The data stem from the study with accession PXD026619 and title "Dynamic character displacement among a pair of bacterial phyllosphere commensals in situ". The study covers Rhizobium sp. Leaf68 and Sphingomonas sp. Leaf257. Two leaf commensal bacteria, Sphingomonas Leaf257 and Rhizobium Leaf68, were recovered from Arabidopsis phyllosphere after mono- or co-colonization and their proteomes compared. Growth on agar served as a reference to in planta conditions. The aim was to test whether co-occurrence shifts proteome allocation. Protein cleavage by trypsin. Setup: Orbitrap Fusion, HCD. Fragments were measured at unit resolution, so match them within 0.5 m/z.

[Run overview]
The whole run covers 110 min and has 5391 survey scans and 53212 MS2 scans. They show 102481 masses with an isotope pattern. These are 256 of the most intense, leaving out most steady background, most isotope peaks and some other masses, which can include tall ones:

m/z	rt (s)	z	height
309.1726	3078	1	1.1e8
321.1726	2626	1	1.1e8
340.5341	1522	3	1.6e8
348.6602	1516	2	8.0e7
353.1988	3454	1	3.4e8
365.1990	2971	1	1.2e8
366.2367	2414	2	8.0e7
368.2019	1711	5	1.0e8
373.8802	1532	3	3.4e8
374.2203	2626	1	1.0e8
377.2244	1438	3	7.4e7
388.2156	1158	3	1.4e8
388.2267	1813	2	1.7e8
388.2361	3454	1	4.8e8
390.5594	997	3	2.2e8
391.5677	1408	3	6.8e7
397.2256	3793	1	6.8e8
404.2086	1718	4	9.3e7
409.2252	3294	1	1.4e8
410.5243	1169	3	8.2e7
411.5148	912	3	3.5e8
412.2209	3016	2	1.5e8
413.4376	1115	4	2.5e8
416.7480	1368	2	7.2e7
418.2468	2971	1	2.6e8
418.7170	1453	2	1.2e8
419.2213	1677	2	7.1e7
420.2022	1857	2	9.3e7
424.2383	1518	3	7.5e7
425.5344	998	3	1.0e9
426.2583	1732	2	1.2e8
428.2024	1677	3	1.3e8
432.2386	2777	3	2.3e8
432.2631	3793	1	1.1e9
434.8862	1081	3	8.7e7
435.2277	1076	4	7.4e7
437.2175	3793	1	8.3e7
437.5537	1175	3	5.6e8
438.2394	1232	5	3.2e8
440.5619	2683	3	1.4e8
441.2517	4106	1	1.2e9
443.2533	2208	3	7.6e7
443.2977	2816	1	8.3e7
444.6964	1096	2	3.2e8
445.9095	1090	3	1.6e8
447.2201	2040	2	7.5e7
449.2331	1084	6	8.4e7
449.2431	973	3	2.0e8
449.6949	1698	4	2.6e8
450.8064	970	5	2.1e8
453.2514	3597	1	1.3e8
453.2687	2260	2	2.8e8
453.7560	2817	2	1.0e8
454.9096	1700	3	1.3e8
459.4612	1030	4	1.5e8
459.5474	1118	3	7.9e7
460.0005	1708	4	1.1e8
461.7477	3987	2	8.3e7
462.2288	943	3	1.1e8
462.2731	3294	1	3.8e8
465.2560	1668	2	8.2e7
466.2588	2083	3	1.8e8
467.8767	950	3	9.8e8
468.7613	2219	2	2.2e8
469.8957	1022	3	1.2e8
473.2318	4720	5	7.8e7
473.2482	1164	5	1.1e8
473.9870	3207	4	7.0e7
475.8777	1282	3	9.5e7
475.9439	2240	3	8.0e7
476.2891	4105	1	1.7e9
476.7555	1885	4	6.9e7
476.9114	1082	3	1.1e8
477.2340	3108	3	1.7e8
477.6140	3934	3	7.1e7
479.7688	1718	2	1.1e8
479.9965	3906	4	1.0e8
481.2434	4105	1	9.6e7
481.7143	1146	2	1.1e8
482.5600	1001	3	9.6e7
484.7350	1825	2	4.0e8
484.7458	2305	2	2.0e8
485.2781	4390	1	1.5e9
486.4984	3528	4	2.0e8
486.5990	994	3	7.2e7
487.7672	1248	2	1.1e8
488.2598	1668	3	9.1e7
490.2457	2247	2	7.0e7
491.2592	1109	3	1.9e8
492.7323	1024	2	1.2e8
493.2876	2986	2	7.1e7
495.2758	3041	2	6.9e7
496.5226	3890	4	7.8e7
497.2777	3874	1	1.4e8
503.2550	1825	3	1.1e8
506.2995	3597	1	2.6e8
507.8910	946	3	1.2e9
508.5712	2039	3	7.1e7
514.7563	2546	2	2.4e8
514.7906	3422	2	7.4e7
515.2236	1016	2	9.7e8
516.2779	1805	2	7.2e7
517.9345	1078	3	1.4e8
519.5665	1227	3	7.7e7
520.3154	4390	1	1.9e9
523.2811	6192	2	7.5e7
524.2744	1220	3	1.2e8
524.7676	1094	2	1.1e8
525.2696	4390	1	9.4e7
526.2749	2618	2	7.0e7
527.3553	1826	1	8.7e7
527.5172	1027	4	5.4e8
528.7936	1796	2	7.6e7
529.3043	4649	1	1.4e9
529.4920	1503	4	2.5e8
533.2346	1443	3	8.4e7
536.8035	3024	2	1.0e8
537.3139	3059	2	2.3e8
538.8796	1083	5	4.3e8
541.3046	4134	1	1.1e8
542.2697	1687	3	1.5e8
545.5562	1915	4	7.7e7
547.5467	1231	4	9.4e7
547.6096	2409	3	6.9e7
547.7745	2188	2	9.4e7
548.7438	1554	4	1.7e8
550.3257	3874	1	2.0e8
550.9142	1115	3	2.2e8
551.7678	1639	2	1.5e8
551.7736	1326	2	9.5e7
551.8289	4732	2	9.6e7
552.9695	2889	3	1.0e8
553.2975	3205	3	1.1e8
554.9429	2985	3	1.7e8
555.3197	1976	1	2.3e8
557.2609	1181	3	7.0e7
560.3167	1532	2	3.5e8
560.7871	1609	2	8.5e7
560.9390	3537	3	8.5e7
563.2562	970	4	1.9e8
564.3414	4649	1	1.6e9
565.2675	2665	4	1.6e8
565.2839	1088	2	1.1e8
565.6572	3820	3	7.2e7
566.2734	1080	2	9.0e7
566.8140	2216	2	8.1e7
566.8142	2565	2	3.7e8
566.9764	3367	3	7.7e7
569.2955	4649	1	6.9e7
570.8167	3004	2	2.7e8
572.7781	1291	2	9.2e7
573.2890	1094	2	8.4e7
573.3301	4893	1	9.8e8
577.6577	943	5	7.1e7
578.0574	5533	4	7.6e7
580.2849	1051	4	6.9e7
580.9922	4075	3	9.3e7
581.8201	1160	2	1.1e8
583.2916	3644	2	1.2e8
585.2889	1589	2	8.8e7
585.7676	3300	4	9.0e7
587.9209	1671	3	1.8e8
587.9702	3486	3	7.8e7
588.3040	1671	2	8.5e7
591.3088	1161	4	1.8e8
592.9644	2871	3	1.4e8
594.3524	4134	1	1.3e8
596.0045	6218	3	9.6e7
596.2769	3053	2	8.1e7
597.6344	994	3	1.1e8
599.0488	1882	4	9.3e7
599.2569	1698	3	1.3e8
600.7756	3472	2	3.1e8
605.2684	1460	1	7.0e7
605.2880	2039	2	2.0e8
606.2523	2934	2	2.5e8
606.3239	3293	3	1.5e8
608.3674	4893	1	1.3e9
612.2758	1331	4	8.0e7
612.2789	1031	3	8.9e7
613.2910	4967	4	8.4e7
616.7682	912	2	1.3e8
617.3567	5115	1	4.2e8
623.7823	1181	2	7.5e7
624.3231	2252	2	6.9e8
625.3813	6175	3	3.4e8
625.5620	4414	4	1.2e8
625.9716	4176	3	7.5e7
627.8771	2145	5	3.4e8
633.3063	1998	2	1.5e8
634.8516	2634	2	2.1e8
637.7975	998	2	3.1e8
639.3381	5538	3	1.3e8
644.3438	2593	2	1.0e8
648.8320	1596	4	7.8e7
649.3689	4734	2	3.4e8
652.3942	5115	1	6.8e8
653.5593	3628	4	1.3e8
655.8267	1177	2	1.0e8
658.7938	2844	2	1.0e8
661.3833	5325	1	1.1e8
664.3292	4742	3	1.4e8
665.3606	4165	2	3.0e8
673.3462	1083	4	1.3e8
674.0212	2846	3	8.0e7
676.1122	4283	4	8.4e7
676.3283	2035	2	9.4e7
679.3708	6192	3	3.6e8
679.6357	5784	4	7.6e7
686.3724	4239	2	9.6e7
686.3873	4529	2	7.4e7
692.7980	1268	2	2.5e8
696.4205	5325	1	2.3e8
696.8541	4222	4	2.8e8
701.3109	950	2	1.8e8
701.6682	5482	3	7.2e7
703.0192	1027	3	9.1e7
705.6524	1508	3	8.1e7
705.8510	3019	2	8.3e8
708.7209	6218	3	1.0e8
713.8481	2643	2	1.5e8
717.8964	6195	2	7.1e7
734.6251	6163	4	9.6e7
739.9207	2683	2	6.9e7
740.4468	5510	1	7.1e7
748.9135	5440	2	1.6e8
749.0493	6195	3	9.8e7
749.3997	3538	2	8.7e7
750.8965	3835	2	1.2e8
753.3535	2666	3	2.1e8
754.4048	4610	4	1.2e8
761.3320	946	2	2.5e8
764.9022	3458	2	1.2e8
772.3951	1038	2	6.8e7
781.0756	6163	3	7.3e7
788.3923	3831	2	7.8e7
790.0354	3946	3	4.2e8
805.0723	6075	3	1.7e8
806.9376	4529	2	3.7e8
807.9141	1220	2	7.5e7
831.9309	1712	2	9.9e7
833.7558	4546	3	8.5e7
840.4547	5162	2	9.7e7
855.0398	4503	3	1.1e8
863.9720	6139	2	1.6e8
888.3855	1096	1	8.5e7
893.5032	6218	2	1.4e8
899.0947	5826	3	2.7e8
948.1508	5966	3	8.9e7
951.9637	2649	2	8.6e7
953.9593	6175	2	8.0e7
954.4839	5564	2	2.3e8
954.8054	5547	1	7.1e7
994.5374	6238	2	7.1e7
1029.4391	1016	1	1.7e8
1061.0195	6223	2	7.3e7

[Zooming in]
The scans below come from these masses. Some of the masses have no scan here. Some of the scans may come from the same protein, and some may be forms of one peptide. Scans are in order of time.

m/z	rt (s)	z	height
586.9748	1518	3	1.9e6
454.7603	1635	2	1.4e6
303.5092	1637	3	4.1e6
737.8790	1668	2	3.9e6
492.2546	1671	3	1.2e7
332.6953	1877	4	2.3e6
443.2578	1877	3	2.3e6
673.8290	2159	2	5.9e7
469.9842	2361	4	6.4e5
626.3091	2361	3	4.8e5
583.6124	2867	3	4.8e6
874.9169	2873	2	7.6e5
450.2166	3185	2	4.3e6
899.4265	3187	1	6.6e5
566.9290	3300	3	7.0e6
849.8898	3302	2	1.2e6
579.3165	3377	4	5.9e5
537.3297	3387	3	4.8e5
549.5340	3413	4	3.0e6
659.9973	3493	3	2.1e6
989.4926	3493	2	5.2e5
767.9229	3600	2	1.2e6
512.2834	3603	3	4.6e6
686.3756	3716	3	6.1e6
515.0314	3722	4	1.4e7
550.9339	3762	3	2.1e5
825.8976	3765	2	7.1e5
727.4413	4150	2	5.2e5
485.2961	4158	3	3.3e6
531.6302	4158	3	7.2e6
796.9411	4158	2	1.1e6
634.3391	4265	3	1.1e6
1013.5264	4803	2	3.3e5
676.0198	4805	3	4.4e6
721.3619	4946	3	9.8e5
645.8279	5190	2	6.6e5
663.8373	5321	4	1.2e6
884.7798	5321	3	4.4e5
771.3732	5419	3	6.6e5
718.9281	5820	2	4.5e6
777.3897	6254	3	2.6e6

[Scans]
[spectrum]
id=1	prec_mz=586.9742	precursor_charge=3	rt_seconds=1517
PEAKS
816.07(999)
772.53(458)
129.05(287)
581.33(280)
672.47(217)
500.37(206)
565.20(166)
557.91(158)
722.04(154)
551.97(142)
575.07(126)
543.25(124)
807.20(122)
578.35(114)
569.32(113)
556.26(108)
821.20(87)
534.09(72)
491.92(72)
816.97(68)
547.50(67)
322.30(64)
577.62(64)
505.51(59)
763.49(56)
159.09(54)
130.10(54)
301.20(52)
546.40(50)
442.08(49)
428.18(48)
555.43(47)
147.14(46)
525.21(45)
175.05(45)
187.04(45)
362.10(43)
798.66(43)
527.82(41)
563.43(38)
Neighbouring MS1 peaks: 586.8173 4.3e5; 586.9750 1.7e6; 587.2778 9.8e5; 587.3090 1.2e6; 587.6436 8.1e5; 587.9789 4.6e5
First choice: KSTVNDDQVEALRQR
Certainty: secure
Protein: Ribonuclease E (rne, A0ABU5LQ99, Sphingomonas sanguinis)
Annotation: 159.09 b3++, 175.05 y1, 322.30 y5++, 500.37 y8++, 555.43 y4-NH3, 557.91 y9++, 581.33 parent-H2O+++, 672.47 y11++, 722.04 y12++, 772.53 y6 or y13++, 816.07 y14++

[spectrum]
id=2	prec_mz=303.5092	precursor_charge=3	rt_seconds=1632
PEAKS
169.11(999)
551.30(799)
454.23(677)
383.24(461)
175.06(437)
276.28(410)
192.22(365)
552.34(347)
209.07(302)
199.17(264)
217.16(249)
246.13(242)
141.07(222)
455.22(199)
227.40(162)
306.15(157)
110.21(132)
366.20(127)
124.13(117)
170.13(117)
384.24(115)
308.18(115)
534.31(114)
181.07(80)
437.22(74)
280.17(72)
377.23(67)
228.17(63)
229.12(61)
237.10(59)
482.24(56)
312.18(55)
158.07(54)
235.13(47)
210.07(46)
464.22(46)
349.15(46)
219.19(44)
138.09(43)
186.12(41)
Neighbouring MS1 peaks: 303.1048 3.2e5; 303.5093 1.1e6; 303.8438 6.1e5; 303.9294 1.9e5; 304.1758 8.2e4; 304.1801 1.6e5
First choice: LLMPAHAR
Certainty: secure
Protein: Ribonuclease E (rne, A0ABU5LQ99, Sphingomonas sanguinis)
Annotation: 158.07 y1-NH3, 175.06 y1, 192.22 y3++, 199.17 a2, 246.13 y2, 276.28 y5++, 366.20 y3-NH3, 383.24 y3, 384.24 y3 M+1, 454.23 y4, 551.30 y5, 552.34 y5 M+1

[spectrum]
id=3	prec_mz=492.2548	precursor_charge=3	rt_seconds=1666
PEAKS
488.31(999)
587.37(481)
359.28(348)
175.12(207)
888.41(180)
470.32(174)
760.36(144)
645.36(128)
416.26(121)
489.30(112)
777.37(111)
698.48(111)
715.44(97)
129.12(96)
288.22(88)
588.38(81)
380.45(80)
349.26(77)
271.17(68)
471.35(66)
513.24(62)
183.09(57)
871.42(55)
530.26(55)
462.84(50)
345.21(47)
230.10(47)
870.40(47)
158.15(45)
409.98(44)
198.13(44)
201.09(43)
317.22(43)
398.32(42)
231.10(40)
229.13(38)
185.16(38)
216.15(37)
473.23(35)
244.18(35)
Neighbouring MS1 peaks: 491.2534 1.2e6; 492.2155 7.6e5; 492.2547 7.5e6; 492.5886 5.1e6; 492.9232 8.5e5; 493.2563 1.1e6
First choice: KSTVNDDQVEALR
Certainty: secure
Protein: Ribonuclease E (rne, A0ABU5LQ99, Sphingomonas sanguinis)
Annotation: 158.15 y1-NH3, 175.12 y1, 198.13 b2-H2O, 216.15 b2, 271.17 y2-NH3, 288.22 y2, 317.22 b3, 349.26 y6-H2O++, 359.28 y3, 380.45 b7++, 398.32 b4-H2O, 416.26 b4, 470.32 y4-H2O, 473.23 y8++, 488.31 y4, 489.30 y4 M+1, 513.24 b5-NH3, 587.37 y5, 588.38 y5 M+1, 645.36 b6, 698.48 y6-NH3, 715.44 y6, 760.36 b7, 870.40 b8-H2O, 871.42 b8-NH3, 888.41 b8

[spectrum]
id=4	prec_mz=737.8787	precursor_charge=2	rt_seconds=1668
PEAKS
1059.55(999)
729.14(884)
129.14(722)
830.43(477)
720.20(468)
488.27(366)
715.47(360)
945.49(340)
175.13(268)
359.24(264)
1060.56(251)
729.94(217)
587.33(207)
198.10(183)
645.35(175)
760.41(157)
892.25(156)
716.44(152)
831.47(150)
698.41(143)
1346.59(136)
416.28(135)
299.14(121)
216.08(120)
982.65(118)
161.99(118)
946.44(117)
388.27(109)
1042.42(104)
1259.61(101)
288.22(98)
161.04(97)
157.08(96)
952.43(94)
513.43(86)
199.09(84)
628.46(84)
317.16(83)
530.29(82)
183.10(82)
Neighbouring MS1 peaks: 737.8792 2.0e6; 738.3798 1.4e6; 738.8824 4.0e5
Same neutral mass as scan 3, at another charge and at about the same time. Recurring here: scan 3's b6, b7, y1, y2, y3, y4, y5 and y6.
First choice: KSTVNDDQVEALR
Certainty: secure
Protein: Ribonuclease E (rne, A0ABU5LQ99, Sphingomonas sanguinis)
Annotation: 157.08 y1-H2O, 175.13 y1, 198.10 b2-H2O, 216.08 b2, 288.22 y2, 299.14 b3-H2O, 317.16 b3, 359.24 y3, 388.27 a4, 416.28 b4, 488.27 y4, 530.29 b5, 587.33 y5, 645.35 b6, 698.41 y6-NH3, 715.47 y6, 716.44 y6 M+1, 729.14 parent-H2O++, 760.41 b7, 830.43 y7, 831.47 y7 M+1, 945.49 y8, 946.44 y8 M+1, 1042.42 y9-NH3, 1059.55 y9, 1060.56 y9 M+1, 1259.61 y11, 1346.59 y12

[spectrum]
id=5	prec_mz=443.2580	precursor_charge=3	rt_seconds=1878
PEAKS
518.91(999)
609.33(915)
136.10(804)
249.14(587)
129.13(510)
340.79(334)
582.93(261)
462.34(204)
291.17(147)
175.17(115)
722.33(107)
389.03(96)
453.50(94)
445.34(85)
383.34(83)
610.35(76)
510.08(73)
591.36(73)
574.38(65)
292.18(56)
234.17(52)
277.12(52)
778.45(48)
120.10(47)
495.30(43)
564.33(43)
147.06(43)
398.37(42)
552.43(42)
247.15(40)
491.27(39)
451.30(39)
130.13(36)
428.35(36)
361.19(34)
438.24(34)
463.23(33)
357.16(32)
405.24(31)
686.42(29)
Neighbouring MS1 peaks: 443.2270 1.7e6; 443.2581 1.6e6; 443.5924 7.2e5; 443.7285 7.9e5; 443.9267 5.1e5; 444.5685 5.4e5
First choice: YKIQDVIHRR
Certainty: secure
Protein: Ribonuclease E (rne, A0ABU5LQ99, Sphingomonas sanguinis)
Annotation: 136.10 imm Y, 175.17 y1, 291.17 y4++, 340.79 y5++, 383.34 y9-H2O+++ or y9-NH3+++, 389.03 y9+++ or y6-H2O++, 398.37 y6++, 405.24 b3, 451.30 y3-NH3, 453.50 y7-H2O++, 462.34 y7++, 518.91 y8++, 564.33 y4-NH3, 582.93 y9++, 778.45 y6-NH3

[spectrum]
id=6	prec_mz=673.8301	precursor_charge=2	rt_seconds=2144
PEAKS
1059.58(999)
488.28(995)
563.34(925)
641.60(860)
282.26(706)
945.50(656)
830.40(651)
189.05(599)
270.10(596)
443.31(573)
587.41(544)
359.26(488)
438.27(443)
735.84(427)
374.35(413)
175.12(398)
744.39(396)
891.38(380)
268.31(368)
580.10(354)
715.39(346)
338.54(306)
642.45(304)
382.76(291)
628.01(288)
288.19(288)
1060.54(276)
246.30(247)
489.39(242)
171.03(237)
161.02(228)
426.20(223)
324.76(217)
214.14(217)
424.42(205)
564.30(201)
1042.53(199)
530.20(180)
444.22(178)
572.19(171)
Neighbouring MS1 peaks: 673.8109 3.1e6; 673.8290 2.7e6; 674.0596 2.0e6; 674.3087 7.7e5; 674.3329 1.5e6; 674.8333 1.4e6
Relative to scan 3, this peptide measures about 128.10 Da lighter. Recurring here: that scan's y1, y3, y4, y5 and y6. Moved by the same mass: scan 3's b3 to 189.05 (b2 here).
First choice: STVNDDQVEALR
Certainty: secure
Protein: Ribonuclease E (rne, A0ABU5LQ99, Sphingomonas sanguinis)
Annotation: 161.02 a2, 171.03 b2-H2O, 175.12 y1, 189.05 b2, 270.10 b3-H2O or y2-H2O, 288.19 b3 or y2, 359.26 y3, 488.28 y4, 489.39 y4 M+1, 530.20 y9++, 580.10 y10++, 587.41 y5, 715.39 y6, 830.40 y7, 945.50 y8, 1042.53 y9-NH3 or b10-NH3, 1059.58 y9, 1060.54 y9 M+1

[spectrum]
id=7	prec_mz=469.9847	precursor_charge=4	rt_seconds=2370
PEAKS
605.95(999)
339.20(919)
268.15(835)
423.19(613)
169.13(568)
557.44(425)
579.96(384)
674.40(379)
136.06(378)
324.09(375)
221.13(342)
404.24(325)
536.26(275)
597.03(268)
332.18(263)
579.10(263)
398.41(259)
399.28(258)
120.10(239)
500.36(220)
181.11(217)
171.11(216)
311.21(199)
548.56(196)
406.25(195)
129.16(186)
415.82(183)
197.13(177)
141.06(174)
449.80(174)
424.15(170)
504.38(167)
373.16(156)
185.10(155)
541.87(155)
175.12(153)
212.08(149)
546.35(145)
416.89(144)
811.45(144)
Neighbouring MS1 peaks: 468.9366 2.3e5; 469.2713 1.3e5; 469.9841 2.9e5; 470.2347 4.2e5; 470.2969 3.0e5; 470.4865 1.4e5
First choice: YC(+57.02)VLMPNTSHGGGISRK
Certainty: secure
Protein: Ribonuclease E (rne, A0ABU5LQ99, Sphingomonas sanguinis)
Annotation: 129.16 y1-H2O, 136.06 imm Y, 324.09 b2, 373.16 y3-NH3, 404.24 y12+++, 406.25 y8++, 423.19 b3, 424.15 b3 M+1, 449.80 y9++, 500.36 y10++, 536.26 b4, 557.44 y11++, 597.03 y12-H2O++, 605.95 y12++, 674.40 y7, 811.45 y8

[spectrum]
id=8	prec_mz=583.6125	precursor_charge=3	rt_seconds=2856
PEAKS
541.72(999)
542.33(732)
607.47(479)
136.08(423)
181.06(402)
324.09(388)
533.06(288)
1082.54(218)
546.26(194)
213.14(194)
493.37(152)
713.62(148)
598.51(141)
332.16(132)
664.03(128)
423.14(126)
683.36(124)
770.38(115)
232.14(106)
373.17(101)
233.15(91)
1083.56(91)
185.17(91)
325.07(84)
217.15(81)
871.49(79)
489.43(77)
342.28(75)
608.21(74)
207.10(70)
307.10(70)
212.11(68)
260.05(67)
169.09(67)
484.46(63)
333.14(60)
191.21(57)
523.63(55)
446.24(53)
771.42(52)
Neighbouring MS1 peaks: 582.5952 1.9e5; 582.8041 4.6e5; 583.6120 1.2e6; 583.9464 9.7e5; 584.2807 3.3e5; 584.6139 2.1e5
Against scan 7, this peptide measures about 128.09 Da lighter. The peaks in common include that scan's b2 and b3. Moved by the same mass, divided by the ion's charge: scan 7's y7 to 546.26 (y6 here), y8 to 683.36 (y7 here), y8++ to 342.28 (y7++ here), y11++ to 493.37 (y10++ here), y12++ to 541.72 (y11++ here).
First choice: YC(+57.02)VLMPNTSHGGGISR
Certainty: secure
Protein: Ribonuclease E (rne, A0ABU5LQ99, Sphingomonas sanguinis)
Annotation: 136.08 imm Y, 212.11 b3++, 307.10 b2-NH3, 324.09 b2, 342.28 y7++, 423.14 b3, 484.46 y10-H2O++, 489.43 y5, 493.37 y10++, 541.72 y11++, 546.26 y6, 598.51 y12-H2O++, 607.47 y12++, 664.03 y13++, 683.36 y7, 713.62 y14++, 770.38 y8, 771.42 y8 M+1, 871.49 y9, 1082.54 y11, 1083.56 y11 M+1

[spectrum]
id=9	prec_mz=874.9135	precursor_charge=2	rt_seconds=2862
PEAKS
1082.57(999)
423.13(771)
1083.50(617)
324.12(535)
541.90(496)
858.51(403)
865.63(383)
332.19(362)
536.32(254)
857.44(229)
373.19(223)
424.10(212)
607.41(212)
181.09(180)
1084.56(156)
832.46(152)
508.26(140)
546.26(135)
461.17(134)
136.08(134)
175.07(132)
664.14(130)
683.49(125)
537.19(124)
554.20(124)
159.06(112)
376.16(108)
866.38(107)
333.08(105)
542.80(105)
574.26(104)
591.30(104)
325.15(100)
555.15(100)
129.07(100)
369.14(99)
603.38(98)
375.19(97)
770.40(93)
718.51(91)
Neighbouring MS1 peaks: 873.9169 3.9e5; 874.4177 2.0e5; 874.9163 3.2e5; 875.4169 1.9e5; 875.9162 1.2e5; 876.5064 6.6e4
The same neutral mass as scan 8, at another charge and at about the same time. The peaks in common include scan 8's b3, y6, y7, y8, y11, y11++, y12++ and y13++.
First choice: YC(+57.02)VLMPNTSHGGGISR
Certainty: secure
Protein: Ribonuclease E (rne, A0ABU5LQ99, Sphingomonas sanguinis)
Annotation: 175.07 y1, 324.12 b2, 375.19 y3, 423.13 b3, 424.10 b3 M+1, 508.26 a4, 536.32 b4, 541.90 y11++, 546.26 y6, 607.41 y12++, 664.14 y13++, 683.49 y7, 770.40 y8, 865.63 parent-H2O++, 1082.57 y11, 1083.50 y11 M+1

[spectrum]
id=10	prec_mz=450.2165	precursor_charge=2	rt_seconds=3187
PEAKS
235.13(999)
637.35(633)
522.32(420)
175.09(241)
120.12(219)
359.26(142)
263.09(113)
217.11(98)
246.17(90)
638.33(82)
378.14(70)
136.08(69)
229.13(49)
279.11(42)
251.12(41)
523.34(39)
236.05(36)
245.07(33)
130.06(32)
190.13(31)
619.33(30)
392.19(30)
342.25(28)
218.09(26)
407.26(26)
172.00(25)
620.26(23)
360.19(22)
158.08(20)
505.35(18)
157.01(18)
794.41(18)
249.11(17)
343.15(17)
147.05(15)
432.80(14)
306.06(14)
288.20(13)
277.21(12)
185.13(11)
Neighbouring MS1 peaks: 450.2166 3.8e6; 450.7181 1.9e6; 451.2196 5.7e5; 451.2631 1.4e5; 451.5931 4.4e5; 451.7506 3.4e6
First choice: DFDYLAR
Certainty: secure
Protein: Ribonuclease E (rne, A0ABU5LQ99, Sphingomonas sanguinis)
Annotation: 120.12 imm F, 136.08 imm Y, 175.09 y1, 229.13 y2-NH3, 235.13 a2, 245.07 b2-H2O, 246.17 y2, 263.09 b2, 342.25 y3-NH3, 359.26 y3, 378.14 b3, 522.32 y4, 619.33 y5-H2O, 637.35 y5, 638.33 y5 M+1

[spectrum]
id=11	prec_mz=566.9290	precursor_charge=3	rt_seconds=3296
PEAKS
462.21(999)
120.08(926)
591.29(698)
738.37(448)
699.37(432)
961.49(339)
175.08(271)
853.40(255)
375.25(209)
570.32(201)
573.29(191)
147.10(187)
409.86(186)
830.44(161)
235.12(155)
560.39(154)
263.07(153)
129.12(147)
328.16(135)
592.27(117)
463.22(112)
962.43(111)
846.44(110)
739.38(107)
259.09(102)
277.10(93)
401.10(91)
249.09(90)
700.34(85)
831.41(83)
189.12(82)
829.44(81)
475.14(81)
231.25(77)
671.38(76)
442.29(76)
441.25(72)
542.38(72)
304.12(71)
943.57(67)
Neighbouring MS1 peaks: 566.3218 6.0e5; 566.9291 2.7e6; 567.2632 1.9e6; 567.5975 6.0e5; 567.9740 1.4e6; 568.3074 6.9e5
First choice: GNRIEEFDFESAER
Certainty: secure
Protein: Ribonuclease E (rne, A0ABU5LQ99, Sphingomonas sanguinis)
Annotation: 120.08 imm F, 175.08 y1, 304.12 y2, 328.16 b3, 375.25 y3, 441.25 b4, 462.21 y4, 463.22 y4 M+1, 542.38 a5, 570.32 b5, 573.29 y5-H2O, 591.29 y5, 592.27 y5 M+1, 671.38 a6, 699.37 b6, 700.34 b6 M+1, 738.37 y6, 739.38 y6 M+1, 829.44 b7-NH3, 846.44 b7, 853.40 y7, 943.57 b8-H2O, 961.49 b8, 962.43 b8 M+1

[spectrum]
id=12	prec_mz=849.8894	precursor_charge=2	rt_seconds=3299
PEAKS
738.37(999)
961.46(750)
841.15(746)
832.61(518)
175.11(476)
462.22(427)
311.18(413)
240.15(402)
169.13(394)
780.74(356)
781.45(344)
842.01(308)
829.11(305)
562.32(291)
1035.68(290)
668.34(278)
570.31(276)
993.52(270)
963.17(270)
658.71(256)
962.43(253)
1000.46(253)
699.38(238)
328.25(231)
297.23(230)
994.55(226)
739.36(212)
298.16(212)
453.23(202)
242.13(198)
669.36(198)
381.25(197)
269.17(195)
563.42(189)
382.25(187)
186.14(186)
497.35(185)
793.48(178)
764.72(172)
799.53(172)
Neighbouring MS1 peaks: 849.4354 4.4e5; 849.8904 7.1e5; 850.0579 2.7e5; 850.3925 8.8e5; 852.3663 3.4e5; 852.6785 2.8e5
Same neutral mass as scan 11, at another charge and at about the same time. The peaks in common include scan 11's b3, b5, b6, b8, y1, y4 and y6.
First choice: GNRIEEFDFESAER
Certainty: secure
Protein: Ribonuclease E (rne, A0ABU5LQ99, Sphingomonas sanguinis)
Annotation: 175.11 y1, 311.18 b3-NH3, 328.25 b3, 462.22 y4, 570.31 b5, 699.38 b6, 738.37 y6, 739.36 y6 M+1, 764.72 y12++, 841.15 parent-H2O++, 961.46 b8, 962.43 b8 M+1, 1000.46 y8

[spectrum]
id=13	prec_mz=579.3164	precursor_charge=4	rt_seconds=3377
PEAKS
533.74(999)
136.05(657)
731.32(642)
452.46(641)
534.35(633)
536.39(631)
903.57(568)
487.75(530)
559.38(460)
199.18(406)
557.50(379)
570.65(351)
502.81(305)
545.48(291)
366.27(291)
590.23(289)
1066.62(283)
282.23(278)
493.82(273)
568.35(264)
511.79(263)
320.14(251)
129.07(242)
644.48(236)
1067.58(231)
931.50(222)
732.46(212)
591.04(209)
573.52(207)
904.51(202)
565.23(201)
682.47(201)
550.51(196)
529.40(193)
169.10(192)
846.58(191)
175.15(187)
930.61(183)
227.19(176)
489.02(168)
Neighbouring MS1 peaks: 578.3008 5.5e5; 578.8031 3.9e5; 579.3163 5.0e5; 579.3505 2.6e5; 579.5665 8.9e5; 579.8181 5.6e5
First choice: EKTLHSSAPALIYGDSDLIKR
Certainty: secure
Protein: Ribonuclease E (rne, A0ABU5LQ99, Sphingomonas sanguinis)
Annotation: 136.05 imm Y, 175.15 y1, 366.27 y6++, 452.46 y8++, 487.75 y13+++, 502.81 b10-H2O++, 511.79 b10++, 529.40 y4, 533.74 y9++, 559.38 b11-H2O++, 568.35 b11++, 590.23 y10++ or b17-H2O+++, 644.48 y5, 682.47 y12++, 731.32 y6 or y13++, 846.58 y7, 903.57 y8, 904.51 y8 M+1, 1066.62 y9, 1067.58 y9 M+1

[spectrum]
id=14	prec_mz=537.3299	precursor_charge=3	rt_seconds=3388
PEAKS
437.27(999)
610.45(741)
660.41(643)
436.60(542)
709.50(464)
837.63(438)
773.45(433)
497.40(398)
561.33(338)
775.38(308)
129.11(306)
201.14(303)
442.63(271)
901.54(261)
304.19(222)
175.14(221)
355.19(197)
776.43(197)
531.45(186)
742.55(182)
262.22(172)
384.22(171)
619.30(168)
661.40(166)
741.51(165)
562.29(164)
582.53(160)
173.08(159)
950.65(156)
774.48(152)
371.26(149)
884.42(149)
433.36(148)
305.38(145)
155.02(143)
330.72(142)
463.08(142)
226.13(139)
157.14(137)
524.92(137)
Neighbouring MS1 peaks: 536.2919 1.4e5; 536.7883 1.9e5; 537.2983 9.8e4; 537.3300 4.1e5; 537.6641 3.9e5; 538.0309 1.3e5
First choice: RQVLLVQIVKEER
Certainty: secure
Protein: Ribonuclease E (rne, A0ABU5LQ99, Sphingomonas sanguinis)
Annotation: 129.11 a1, 157.14 y1-H2O, 175.14 y1, 304.19 y2, 330.72 y5++, 355.19 b6++, 384.22 b3, 433.36 y3, 436.60 b11+++, 497.40 b4, 531.45 parent-H2O+++, 561.33 y4, 562.29 y4 M+1, 610.45 b5, 660.41 y5, 661.40 y5 M+1, 709.50 b6, 773.45 y6, 774.48 y6 M+1, 837.63 b7, 901.54 y7, 950.65 b8

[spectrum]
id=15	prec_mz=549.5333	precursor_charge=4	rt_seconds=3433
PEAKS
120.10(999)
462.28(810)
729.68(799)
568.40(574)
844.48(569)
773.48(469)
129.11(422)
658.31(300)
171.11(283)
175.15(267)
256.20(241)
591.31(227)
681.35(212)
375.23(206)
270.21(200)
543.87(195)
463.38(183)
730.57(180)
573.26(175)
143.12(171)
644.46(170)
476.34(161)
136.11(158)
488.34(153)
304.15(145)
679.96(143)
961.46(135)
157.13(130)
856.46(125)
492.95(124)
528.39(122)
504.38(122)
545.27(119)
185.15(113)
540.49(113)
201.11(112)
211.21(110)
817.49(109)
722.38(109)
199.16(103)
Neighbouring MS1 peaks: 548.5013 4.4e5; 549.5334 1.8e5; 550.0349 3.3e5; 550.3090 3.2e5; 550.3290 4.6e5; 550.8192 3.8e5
Relative to scan 11, this peptide measures about 496.34 Da heavier. Recurring here: that scan's y1, y2, y3, y4 and y5.
First choice: VAVVKGNRIEEFDFESAER
Certainty: probable
Protein: Ribonuclease E (rne, A0ABU5LQ99, Sphingomonas sanguinis)
Annotation: 120.10 imm F, 143.12 a2, 157.13 y1-H2O, 171.11 b2, 175.15 y1, 185.15 b4++, 270.21 b3, 304.15 y2, 375.23 y3, 462.28 y4, 463.38 y4 M+1, 545.27 parent-H2O++++, 573.26 y5-H2O, 591.31 y5, 729.68 b13++

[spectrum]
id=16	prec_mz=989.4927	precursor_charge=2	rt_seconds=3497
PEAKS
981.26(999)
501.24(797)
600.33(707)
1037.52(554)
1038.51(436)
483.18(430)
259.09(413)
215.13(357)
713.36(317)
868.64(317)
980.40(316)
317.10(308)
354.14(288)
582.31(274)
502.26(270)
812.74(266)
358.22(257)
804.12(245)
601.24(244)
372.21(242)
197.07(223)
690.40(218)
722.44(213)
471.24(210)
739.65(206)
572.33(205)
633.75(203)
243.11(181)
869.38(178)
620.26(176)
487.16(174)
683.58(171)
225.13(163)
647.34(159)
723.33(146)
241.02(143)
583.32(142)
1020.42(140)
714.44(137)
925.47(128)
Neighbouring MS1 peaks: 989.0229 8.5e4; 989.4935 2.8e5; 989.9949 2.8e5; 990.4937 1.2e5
First choice: EIEEVIVEGEEGYRQAK
Certainty: secure
Protein: Ribonuclease E (rne, A0ABU5LQ99, Sphingomonas sanguinis)
Annotation: 215.13 a2, 225.13 b2-H2O, 243.11 b2, 354.14 b3-H2O, 372.21 b3, 483.18 b4-H2O, 501.24 b4, 572.33 a5, 582.31 b5-H2O, 600.33 b5, 601.24 b5 M+1, 647.34 y5-H2O, 713.36 b6, 714.44 b6 M+1, 722.44 y6, 739.65 y13++, 804.12 y14++, 868.64 y15++, 925.47 y16++, 1037.52 y9, 1038.51 y9 M+1

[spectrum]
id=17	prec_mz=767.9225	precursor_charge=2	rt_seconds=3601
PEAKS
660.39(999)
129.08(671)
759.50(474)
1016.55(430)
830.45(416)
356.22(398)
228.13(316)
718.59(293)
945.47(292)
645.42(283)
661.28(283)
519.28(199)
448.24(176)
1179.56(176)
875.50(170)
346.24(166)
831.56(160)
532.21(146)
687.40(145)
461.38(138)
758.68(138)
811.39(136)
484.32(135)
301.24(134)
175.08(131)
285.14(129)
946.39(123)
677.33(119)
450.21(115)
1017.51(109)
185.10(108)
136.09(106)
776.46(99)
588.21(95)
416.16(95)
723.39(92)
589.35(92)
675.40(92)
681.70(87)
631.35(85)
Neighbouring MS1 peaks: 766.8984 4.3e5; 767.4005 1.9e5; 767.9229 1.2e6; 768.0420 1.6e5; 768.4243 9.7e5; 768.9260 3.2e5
First choice: VKQYADAVPLFQR
Certainty: secure
Protein: Ribonuclease E (rne, A0ABU5LQ99, Sphingomonas sanguinis)
Annotation: 136.09 imm Y, 175.08 y1, 228.13 b2, 285.14 y2-H2O, 356.22 b3, 450.21 y3, 519.28 b4, 645.42 y11-H2O++, 660.39 y5, 661.28 y5 M+1, 677.33 a6, 687.40 b6-H2O, 718.59 y12++, 776.46 b7, 830.45 y7, 831.56 y7 M+1, 875.50 b8, 945.47 y8, 946.39 y8 M+1, 1016.55 y9, 1017.51 y9 M+1, 1179.56 y10

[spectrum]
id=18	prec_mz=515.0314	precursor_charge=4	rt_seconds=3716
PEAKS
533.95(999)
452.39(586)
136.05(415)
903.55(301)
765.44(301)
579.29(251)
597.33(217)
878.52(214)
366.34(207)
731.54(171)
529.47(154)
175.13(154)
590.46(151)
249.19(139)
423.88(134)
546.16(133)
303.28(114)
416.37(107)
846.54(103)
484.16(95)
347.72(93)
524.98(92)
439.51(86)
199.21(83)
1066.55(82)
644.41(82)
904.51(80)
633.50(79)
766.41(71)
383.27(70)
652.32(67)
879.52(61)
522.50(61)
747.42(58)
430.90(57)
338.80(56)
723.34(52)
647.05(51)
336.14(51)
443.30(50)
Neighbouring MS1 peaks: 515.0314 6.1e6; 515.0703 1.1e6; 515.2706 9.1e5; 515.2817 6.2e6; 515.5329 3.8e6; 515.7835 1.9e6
Compared with scan 13, this peptide measures about 257.14 Da lighter. Recurring here: scan 13's y4, y5, y6++, y7, y8, y8++, y9 and y9++. Moved by the same mass, divided by the ion's charge: scan 13's b10++ to 383.27 (b8++ here).
First choice: TLHSSAPALIYGDSDLIKR
Certainty: secure
Protein: Ribonuclease E (rne, A0ABU5LQ99, Sphingomonas sanguinis)
Annotation: 136.05 imm Y, 175.13 y1, 303.28 y2, 347.72 b7++, 366.34 y6++, 383.27 b8++, 416.37 y3, 423.88 y7++, 430.90 b9-H2O++, 452.39 y8++, 524.98 y9-H2O++, 529.47 y4, 533.95 y9++, 579.29 b6-H2O, 590.46 y10++, 597.33 b6, 644.41 y5, 731.54 y6, 747.42 b8-H2O, 765.44 b8, 846.54 y7, 878.52 b9, 879.52 b9 M+1, 903.55 y8, 904.51 y8 M+1, 1066.55 y9

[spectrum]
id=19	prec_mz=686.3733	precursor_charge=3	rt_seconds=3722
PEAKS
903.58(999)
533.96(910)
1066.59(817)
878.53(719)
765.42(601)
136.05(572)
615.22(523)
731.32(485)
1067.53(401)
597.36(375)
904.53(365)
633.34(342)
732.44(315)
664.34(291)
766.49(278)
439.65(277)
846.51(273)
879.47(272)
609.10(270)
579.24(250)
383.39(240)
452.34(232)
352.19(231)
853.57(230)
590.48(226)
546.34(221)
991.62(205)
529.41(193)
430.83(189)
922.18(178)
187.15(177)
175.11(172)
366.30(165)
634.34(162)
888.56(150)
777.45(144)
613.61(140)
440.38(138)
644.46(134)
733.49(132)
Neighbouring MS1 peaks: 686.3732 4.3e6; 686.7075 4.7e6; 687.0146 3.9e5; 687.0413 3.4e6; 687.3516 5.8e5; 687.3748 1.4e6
The same neutral mass as scan 18, in a different charge state and at about the same time. The peaks in common include scan 18's y5, y6++, y7, y8, y8++, y9, y9++ and y10++.
First choice: TLHSSAPALIYGDSDLIKR
Certainty: secure
Protein: Ribonuclease E (rne, A0ABU5LQ99, Sphingomonas sanguinis)
Annotation: 136.05 imm Y, 175.11 y1, 187.15 a2, 352.19 b3, 366.30 y6++, 383.39 b8++, 430.83 b9-H2O++, 439.65 b9++, 452.34 y8++, 529.41 y4, 533.96 y9++, 579.24 b6-H2O, 590.48 y10++, 597.36 b6, 615.22 y17+++, 644.46 y5, 731.32 y13++ or y6, 765.42 b8, 846.51 y7, 853.57 y16++, 878.53 b9, 879.47 b9 M+1, 903.58 y8, 904.53 y8 M+1, 922.18 y17++, 991.62 b10, 1066.59 y9, 1067.53 y9 M+1

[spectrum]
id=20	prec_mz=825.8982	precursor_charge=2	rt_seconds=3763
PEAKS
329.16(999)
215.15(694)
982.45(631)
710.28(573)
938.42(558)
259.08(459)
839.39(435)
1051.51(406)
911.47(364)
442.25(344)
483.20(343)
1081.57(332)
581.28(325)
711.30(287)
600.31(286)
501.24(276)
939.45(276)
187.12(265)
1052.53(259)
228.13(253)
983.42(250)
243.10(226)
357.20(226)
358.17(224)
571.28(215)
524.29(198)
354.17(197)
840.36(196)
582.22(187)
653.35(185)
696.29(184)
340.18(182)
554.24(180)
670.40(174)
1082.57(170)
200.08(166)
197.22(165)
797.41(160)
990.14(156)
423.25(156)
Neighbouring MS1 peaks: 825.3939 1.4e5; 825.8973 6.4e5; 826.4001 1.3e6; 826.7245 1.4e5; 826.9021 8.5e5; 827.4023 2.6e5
Against scan 16, this peptide measures about 327.19 Da lighter. The peaks in common include that scan's b2, b4 and b5. Moved by the same mass: scan 16's y9 to 710.28 (y6 here).
First choice: EIEEVIVEGEEGYR
Certainty: secure
Protein: Ribonuclease E (rne, A0ABU5LQ99, Sphingomonas sanguinis)
Annotation: 215.15 a2, 243.10 b2, 354.17 b3-H2O, 483.20 b4-H2O, 501.24 b4, 524.29 y4, 600.31 b5, 653.35 y5, 710.28 y6, 711.30 y6 M+1, 839.39 y7, 840.36 y7 M+1, 938.42 y8, 939.45 y8 M+1, 1051.51 y9, 1052.53 y9 M+1

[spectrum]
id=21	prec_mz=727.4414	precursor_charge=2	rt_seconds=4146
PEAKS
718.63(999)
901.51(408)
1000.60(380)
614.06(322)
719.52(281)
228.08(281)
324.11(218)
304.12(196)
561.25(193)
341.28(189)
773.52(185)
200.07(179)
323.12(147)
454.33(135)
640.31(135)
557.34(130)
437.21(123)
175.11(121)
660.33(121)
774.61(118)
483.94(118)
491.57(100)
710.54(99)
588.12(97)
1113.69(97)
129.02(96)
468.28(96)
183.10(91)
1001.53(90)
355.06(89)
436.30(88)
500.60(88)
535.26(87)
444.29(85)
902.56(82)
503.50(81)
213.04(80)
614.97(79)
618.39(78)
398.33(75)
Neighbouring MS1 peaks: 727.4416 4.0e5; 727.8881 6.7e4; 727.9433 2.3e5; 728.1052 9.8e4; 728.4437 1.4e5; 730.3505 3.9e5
Compared with scan 14, the neutral mass is about 156.10 Da lighter. The peaks in common include scan 14's y1, y2, y4, y5, y6 and y7. Moved by the same mass: scan 14's b3 to 228.08 (b2 here), b4 to 341.28 (b3 here), b5 to 454.33 (b4 here).
First choice: QVLLVQIVKEER
Certainty: secure
Protein: Ribonuclease E (rne, A0ABU5LQ99, Sphingomonas sanguinis)
Annotation: 175.11 y1, 200.07 a2, 228.08 b2, 304.12 y2, 323.12 b3-H2O, 324.11 b3-NH3, 341.28 b3, 436.30 b4-H2O, 437.21 b4-NH3, 454.33 b4, 535.26 b5-H2O, 557.34 y9++, 561.25 y4, 614.06 y10++, 660.33 y5, 718.63 parent-H2O++, 773.52 y6, 774.61 y6 M+1, 901.51 y7, 902.56 y7 M+1, 1000.60 y8, 1001.53 y8 M+1, 1113.69 y9

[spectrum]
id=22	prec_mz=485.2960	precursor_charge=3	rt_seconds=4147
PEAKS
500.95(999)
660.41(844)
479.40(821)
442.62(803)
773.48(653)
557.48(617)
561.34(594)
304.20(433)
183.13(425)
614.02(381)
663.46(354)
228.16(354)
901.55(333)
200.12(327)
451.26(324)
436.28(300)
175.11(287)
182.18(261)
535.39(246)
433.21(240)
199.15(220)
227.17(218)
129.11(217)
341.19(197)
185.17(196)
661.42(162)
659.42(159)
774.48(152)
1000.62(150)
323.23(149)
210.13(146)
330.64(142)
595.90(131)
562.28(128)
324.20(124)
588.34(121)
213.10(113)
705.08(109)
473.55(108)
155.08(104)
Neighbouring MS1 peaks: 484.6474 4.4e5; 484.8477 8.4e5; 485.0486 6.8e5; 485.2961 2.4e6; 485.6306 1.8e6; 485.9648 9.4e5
Same neutral mass as scan 21, in a different charge state and at about the same time. The peaks in common include scan 21's y2, y4, y5, y6, y7, y8, y9++ and y10++.
First choice: QVLLVQIVKEER
Certainty: secure
Protein: Ribonuclease E (rne, A0ABU5LQ99, Sphingomonas sanguinis)
Annotation: 175.11 y1, 200.12 a2, 210.13 b2-H2O, 228.16 b2, 304.20 y2, 323.23 b3-H2O, 330.64 y5++, 341.19 b3, 433.21 y3, 436.28 b4-H2O, 451.26 y7++, 479.40 parent-H2O+++, 500.95 y8++, 535.39 b5-H2O, 557.48 y9++, 561.34 y4, 562.28 y4 M+1, 614.02 y10++, 660.41 y5, 661.42 y5 M+1, 663.46 y11++, 773.48 y6, 774.48 y6 M+1, 901.55 y7, 1000.62 y8

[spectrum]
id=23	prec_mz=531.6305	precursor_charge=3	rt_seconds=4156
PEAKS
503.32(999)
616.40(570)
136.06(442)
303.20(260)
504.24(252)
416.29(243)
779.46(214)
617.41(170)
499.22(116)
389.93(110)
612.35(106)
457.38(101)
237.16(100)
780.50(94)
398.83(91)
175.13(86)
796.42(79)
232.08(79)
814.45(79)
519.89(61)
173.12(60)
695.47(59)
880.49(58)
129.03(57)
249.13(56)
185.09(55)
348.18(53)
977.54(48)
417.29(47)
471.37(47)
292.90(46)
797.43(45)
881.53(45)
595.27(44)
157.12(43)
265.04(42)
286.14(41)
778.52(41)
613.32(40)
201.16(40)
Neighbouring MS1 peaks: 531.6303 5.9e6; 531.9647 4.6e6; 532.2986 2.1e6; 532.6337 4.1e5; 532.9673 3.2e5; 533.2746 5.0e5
First choice: GNKGAALTTYLSLAGR
Certainty: secure
Protein: Ribonuclease E (rne, A0ABU5LQ99, Sphingomonas sanguinis)
Annotation: 136.06 imm Y, 157.12 y1-H2O, 175.13 y1, 232.08 y2, 286.14 y3-NH3, 303.20 y3, 348.18 b8-H2O++, 398.83 b9-H2O++, 416.29 y4, 417.29 y4 M+1, 499.22 b6, 503.32 y5, 504.24 y5 M+1, 595.27 b7-NH3, 612.35 b7, 613.32 b7 M+1, 616.40 y6, 617.41 y6 M+1, 695.47 b8-H2O, 779.46 y7, 780.50 y7 M+1, 796.42 b9-H2O, 814.45 b9, 880.49 y8, 977.54 b10

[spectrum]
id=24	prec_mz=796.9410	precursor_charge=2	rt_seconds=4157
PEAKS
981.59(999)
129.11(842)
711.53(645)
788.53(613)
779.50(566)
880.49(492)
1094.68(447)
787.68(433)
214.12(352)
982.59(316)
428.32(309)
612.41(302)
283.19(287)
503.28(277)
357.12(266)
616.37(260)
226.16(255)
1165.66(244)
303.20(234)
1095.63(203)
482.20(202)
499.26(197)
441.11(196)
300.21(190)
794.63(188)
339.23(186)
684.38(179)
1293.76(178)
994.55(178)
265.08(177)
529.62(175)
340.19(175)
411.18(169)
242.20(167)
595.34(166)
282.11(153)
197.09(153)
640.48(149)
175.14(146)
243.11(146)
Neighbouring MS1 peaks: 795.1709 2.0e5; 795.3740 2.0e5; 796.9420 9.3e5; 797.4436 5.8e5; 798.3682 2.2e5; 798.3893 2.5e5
Same neutral mass as scan 23, at another charge and at about the same time. The peaks in common include that scan's b6, b7, y1, y3, y5, y6, y7 and y8.
First choice: GNKGAALTTYLSLAGR
Certainty: secure
Protein: Ribonuclease E (rne, A0ABU5LQ99, Sphingomonas sanguinis)
Annotation: 175.14 y1, 214.12 y2-H2O, 282.11 b3-H2O, 283.19 b3-NH3, 300.21 b3, 303.20 y3, 339.23 b4-H2O, 357.12 b4, 411.18 b5-NH3, 428.32 b5, 441.11 y8++, 482.20 b6-NH3, 499.26 b6, 503.28 y5, 595.34 b7-NH3, 612.41 b7, 616.37 y6, 711.53 y14++, 779.50 y7, 787.68 parent-H2O++, 880.49 y8, 981.59 y9, 982.59 y9 M+1, 1094.68 y10, 1095.63 y10 M+1, 1165.66 y11, 1293.76 y13

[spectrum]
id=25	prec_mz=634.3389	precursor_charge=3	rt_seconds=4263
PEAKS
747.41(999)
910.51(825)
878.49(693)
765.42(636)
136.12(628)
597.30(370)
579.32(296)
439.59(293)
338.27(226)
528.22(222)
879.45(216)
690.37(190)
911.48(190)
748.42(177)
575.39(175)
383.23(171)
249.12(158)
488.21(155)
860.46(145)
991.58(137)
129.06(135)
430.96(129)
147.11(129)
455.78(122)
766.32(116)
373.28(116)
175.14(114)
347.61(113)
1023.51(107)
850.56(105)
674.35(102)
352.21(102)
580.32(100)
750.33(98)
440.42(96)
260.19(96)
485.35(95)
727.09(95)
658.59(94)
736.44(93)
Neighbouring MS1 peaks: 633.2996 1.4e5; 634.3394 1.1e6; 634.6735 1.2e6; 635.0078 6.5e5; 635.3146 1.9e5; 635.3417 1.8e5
Compared with scan 18, this peptide measures about 156.10 Da lighter. Shared peaks include scan 18's b6, b7++, b8, b8++ and b9. Moved by the same mass: scan 18's y2 to 147.11 (y1 here), y3 to 260.19 (y2 here), y4 to 373.28 (y3 here), y5 to 488.21 (y4 here), y6 to 575.39 (y5 here).
First choice: TLHSSAPALIYGDSDLIK
Certainty: secure
Protein: Ribonuclease E (rne, A0ABU5LQ99, Sphingomonas sanguinis)
Annotation: 129.06 y1-H2O, 136.12 imm Y, 147.11 y1, 260.19 y2, 347.61 b7++, 352.21 b3, 373.28 y3, 383.23 b8++, 430.96 b9-H2O++, 455.78 y8++, 488.21 y4, 575.39 y5, 579.32 b6-H2O, 580.32 b6-H2O M+1, 597.30 b6, 690.37 y6, 747.41 y7, 748.42 y7 M+1, 765.42 b8, 766.32 b8 M+1, 860.46 b9-H2O, 878.49 b9, 879.45 b9 M+1, 910.51 y8, 911.48 y8 M+1, 991.58 b10, 1023.51 y9

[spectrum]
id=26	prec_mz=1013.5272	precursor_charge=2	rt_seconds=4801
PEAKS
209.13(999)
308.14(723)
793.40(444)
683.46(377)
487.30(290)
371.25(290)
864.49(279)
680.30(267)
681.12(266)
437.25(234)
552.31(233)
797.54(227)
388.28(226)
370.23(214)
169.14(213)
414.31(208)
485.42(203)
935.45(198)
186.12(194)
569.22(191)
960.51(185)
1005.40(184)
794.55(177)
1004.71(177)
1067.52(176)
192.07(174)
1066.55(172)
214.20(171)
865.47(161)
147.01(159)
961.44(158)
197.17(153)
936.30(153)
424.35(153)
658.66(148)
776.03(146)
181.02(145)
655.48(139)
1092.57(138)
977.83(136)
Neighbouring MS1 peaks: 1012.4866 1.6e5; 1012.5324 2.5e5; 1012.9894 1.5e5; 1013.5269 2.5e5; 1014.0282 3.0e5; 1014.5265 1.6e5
First choice: AHVEDQLAAMYNPVVQLK
Certainty: secure
Protein: Ribonuclease E (rne, A0ABU5LQ99, Sphingomonas sanguinis)
Annotation: 147.01 y1, 181.02 a2, 209.13 b2, 308.14 b3, 370.23 y3-H2O, 371.25 y3-NH3, 388.28 y3, 437.25 b4, 487.30 y4, 552.31 b5, 680.30 b6, 683.46 y6, 793.40 b7, 794.55 b7 M+1, 797.54 y7, 864.49 b8, 865.47 b8 M+1, 935.45 b9, 960.51 y8, 1004.71 parent-H2O++, 1066.55 b10

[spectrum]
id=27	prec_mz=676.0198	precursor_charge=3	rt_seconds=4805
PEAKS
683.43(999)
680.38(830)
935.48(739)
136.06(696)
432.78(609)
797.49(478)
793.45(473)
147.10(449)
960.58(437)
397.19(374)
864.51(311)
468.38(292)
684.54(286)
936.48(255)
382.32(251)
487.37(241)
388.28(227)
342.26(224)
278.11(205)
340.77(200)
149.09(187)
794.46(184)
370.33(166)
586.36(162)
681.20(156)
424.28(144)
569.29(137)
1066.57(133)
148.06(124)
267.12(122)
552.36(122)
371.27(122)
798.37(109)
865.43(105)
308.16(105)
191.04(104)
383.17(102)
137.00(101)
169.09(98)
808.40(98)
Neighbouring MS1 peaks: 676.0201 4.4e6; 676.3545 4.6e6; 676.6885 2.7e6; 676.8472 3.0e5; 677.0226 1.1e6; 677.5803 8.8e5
Same neutral mass as scan 26, in a different charge state and at about the same time. Shared peaks include that scan's b9, b10, y1, y3, y4, y6, y7 and y8.
First choice: AHVEDQLAAMYNPVVQLK
Certainty: secure
Protein: Ribonuclease E (rne, A0ABU5LQ99, Sphingomonas sanguinis)
Annotation: 136.06 imm Y, 147.10 y1, 191.04 b2-H2O, 308.16 b3, 340.77 b6++, 342.26 y6++, 370.33 y3-H2O, 388.28 y3, 397.19 b7++, 432.78 b8++, 468.38 b9++, 487.37 y4, 552.36 b5, 569.29 y5-NH3, 586.36 y5, 680.38 b6, 681.20 b6 M+1, 683.43 y6, 684.54 y6 M+1, 793.45 b7, 794.46 b7 M+1, 797.49 y7, 798.37 y7 M+1, 864.51 b8, 865.43 b8 M+1, 935.48 b9, 936.48 b9 M+1, 960.58 y8, 1066.57 b10

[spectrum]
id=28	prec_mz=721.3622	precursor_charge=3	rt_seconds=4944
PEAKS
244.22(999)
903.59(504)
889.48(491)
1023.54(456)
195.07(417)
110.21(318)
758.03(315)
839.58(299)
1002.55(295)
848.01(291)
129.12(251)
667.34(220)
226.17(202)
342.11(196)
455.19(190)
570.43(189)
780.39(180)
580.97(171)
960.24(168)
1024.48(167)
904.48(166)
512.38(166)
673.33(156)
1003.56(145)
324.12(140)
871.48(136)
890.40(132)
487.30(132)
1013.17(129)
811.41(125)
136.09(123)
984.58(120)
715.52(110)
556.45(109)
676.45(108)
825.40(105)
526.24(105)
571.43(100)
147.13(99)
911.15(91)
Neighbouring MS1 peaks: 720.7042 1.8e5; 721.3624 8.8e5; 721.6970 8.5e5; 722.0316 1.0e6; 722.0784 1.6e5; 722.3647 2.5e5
First choice: HGFLAFSEIHPDYYQIPK
Certainty: secure
Protein: Ribonuclease E (rne, A0ABU5LQ99, Sphingomonas sanguinis)
Annotation: 110.21 imm H, 129.12 y1-H2O, 136.09 imm Y, 147.13 y1, 195.07 b2, 226.17 y2-H2O, 244.22 y2, 324.12 b3-H2O, 342.11 b3, 455.19 b4, 512.38 y8++, 526.24 b5, 570.43 b10++, 580.97 y9++, 673.33 b6, 676.45 b12++, 715.52 parent-H2O+++, 758.03 b13++, 811.41 y6, 839.58 b14++, 871.48 b8-H2O, 889.48 b8, 890.40 b8 M+1, 903.59 b15++, 911.15 y15++, 960.24 b16++, 984.58 y16++, 1002.55 b9, 1003.56 b9 M+1, 1013.17 y17++, 1023.54 y8, 1024.48 y8 M+1

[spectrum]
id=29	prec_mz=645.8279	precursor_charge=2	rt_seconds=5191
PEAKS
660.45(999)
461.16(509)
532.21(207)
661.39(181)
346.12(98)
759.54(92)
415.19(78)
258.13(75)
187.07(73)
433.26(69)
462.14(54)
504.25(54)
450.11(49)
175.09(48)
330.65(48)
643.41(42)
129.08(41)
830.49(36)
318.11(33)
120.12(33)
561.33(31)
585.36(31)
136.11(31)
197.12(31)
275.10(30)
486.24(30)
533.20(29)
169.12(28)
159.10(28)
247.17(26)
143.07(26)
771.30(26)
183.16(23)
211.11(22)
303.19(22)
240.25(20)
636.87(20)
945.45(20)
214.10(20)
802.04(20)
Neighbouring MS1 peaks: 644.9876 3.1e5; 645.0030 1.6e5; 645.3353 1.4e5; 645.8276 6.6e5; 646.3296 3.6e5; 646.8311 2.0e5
Relative to scan 17, the neutral mass is about 244.19 Da lighter. Recurring here: that scan's y1, y3, y5, y7 and y8. Shifted by that mass: that scan's b4 to 275.10 (b2 here), b7 to 532.21 (b5 here).
First choice: (-17.03)-QYADAVPLFQR
Certainty: secure
Protein: Ribonuclease E (rne, A0ABU5LQ99, Sphingomonas sanguinis)
Annotation: 120.12 imm F, 136.11 imm Y, 175.09 y1, 247.17 a2, 258.13 b2-NH3, 275.10 b2, 303.19 y2, 318.11 a3, 330.65 y5++, 346.12 b3, 450.11 y3, 461.16 b4, 462.14 b4 M+1, 504.25 a5, 532.21 b5, 533.20 b5 M+1, 636.87 parent-H2O++, 643.41 y5-NH3, 660.45 y5, 661.39 y5 M+1, 759.54 y6, 830.49 y7, 945.45 y8

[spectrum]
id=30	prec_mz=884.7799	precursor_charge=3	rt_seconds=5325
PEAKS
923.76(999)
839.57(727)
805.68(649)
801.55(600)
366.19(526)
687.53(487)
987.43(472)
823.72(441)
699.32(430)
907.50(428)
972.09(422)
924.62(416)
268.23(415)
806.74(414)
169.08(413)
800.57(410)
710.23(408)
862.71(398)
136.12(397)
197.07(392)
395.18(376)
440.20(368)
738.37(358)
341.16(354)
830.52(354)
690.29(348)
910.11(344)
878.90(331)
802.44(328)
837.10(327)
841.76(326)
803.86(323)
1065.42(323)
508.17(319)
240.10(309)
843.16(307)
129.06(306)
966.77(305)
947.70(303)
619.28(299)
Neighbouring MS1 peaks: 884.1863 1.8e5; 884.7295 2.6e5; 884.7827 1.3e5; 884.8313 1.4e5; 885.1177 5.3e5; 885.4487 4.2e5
First choice: AIRDIYNREIEEVIVEGEEGYR
Certainty: probable
Protein: Ribonuclease E (rne, A0ABU5LQ99, Sphingomonas sanguinis)
Annotation: 136.12 imm Y, 341.16 b3, 395.18 y3, 687.53 b11++, 710.23 y6, 801.55 b13++, 823.72 y20+++, 878.90 parent-H2O+++, 907.50 b15++, 972.09 b16++, 1065.42 b18++

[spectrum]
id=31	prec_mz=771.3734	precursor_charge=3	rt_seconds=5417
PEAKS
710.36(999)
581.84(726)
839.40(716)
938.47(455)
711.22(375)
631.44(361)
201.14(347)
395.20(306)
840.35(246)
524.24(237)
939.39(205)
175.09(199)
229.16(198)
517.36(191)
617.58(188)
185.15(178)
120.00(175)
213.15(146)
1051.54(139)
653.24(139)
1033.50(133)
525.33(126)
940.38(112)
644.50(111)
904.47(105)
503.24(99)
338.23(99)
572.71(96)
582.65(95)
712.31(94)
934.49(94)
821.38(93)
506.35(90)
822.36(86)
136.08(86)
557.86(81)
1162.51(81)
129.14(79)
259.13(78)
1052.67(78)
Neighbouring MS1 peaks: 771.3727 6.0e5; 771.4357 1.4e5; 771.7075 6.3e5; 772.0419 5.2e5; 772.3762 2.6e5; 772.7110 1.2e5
Against scan 30, the neutral mass is about 340.22 Da lighter. Shared peaks include scan 30's y3 and y6. Moved by the same mass, divided by the ion's charge: that scan's b13++ to 631.44 (b10++ here).
First choice: DIYNREIEEVIVEGEEGYR
Certainty: secure
Protein: Ribonuclease E (rne, A0ABU5LQ99, Sphingomonas sanguinis)
Annotation: 136.08 imm Y, 175.09 y1, 201.14 a2, 229.16 b2, 338.23 y2, 395.20 y3, 506.35 b4 or y4-H2O, 517.36 b8++ or y9-H2O++, 524.24 y4, 572.71 b9-H2O++, 581.84 b9++, 631.44 b10++, 653.24 y5, 710.36 y6, 711.22 y6 M+1, 821.38 y7-H2O or b14-H2O++, 839.40 y7, 840.35 y7 M+1, 904.47 b7, 938.47 y8, 939.39 y8 M+1, 1033.50 b8, 1051.54 y9, 1052.67 y9 M+1, 1162.51 b9

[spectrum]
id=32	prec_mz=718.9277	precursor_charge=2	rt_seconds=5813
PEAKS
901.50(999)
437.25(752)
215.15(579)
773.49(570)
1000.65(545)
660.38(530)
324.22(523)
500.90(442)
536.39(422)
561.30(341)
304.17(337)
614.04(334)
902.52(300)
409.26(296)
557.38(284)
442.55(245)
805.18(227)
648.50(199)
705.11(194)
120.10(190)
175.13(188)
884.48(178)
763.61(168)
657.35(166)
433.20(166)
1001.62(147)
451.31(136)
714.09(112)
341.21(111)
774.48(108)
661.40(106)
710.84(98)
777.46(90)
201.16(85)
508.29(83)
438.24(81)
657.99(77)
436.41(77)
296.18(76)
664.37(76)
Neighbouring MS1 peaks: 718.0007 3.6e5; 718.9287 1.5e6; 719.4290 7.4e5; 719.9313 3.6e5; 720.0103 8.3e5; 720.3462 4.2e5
Compared with scan 22, this peptide measures about 17.03 Da lighter. The peaks in common include that scan's y5, y6, y7, y7++, y8, y8++, y9++ and y10++. Moved by the same mass: that scan's b3 to 324.22.
First choice: (-17.03)-QVLLVQIVKEER
Certainty: secure
Protein: Ribonuclease E (rne, A0ABU5LQ99, Sphingomonas sanguinis)
Annotation: 175.13 y1, 296.18 a3, 304.17 y2, 324.22 b3, 409.26 a4, 433.20 y3, 437.25 b4, 438.24 b4 M+1, 451.31 y7++, 500.90 y8++, 508.29 a5, 536.39 b5, 557.38 y9++, 561.30 y4, 614.04 y10++, 660.38 y5, 661.40 y5 M+1, 664.37 b6, 773.49 y6, 774.48 y6 M+1, 777.46 b7, 884.48 y7-NH3, 901.50 y7, 902.52 y7 M+1, 1000.65 y8, 1001.62 y8 M+1

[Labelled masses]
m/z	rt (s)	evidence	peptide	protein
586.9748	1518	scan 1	KSTVNDDQVEALRQR	rne
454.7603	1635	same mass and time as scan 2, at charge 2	LLMPAHAR	rne
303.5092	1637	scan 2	LLMPAHAR	rne
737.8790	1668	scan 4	KSTVNDDQVEALR	rne
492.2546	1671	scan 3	KSTVNDDQVEALR	rne
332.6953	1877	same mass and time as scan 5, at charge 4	YKIQDVIHRR	rne
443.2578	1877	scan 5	YKIQDVIHRR	rne
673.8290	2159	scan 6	STVNDDQVEALR	rne
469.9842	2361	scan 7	YC(+57.02)VLMPNTSHGGGISRK	rne
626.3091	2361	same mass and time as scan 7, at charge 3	YC(+57.02)VLMPNTSHGGGISRK	rne
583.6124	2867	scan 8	YC(+57.02)VLMPNTSHGGGISR	rne
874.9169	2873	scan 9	YC(+57.02)VLMPNTSHGGGISR	rne
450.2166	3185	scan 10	DFDYLAR	rne
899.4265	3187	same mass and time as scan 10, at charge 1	DFDYLAR	rne
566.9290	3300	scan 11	GNRIEEFDFESAER	rne
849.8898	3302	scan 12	GNRIEEFDFESAER	rne
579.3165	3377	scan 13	EKTLHSSAPALIYGDSDLIKR	rne
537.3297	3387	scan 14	RQVLLVQIVKEER	rne
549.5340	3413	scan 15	VAVVKGNRIEEFDFESAER	rne
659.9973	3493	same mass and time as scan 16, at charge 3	EIEEVIVEGEEGYRQAK	rne
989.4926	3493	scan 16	EIEEVIVEGEEGYRQAK	rne
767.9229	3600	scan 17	VKQYADAVPLFQR	rne
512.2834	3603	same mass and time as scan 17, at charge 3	VKQYADAVPLFQR	rne
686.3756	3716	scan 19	TLHSSAPALIYGDSDLIKR	rne
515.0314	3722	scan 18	TLHSSAPALIYGDSDLIKR	rne
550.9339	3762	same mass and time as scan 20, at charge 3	EIEEVIVEGEEGYR	rne
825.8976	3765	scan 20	EIEEVIVEGEEGYR	rne
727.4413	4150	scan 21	QVLLVQIVKEER	rne
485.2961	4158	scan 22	QVLLVQIVKEER	rne
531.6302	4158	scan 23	GNKGAALTTYLSLAGR	rne
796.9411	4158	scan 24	GNKGAALTTYLSLAGR	rne
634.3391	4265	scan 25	TLHSSAPALIYGDSDLIK	rne
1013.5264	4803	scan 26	AHVEDQLAAMYNPVVQLK	rne
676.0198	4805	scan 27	AHVEDQLAAMYNPVVQLK	rne
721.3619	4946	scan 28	HGFLAFSEIHPDYYQIPK	rne
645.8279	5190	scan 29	(-17.03)-QYADAVPLFQR	rne
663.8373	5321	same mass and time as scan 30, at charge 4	AIRDIYNREIEEVIVEGEEGYR	rne
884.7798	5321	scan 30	AIRDIYNREIEEVIVEGEEGYR	rne
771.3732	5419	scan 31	DIYNREIEEVIVEGEEGYR	rne
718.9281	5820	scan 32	(-17.03)-QVLLVQIVKEER	rne
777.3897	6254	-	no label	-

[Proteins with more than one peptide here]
- Scans 1, 2, 3, 4, 5, 6, 7, 8, 9, 10, 11, 12, 13, 14, 15, 16, 17, 18, 19, 20, 21, 22, 23, 24, 25, 26, 27, 28, 29, 30, 31 and 32: 24 peptides of Ribonuclease E (rne, A0ABU5LQ99, Sphingomonas sanguinis). These scans cover residues 17-35, 66-83, 141-155, 163-217, 259-265, 272-317, 322-329 and 331-361 of its 888 residues.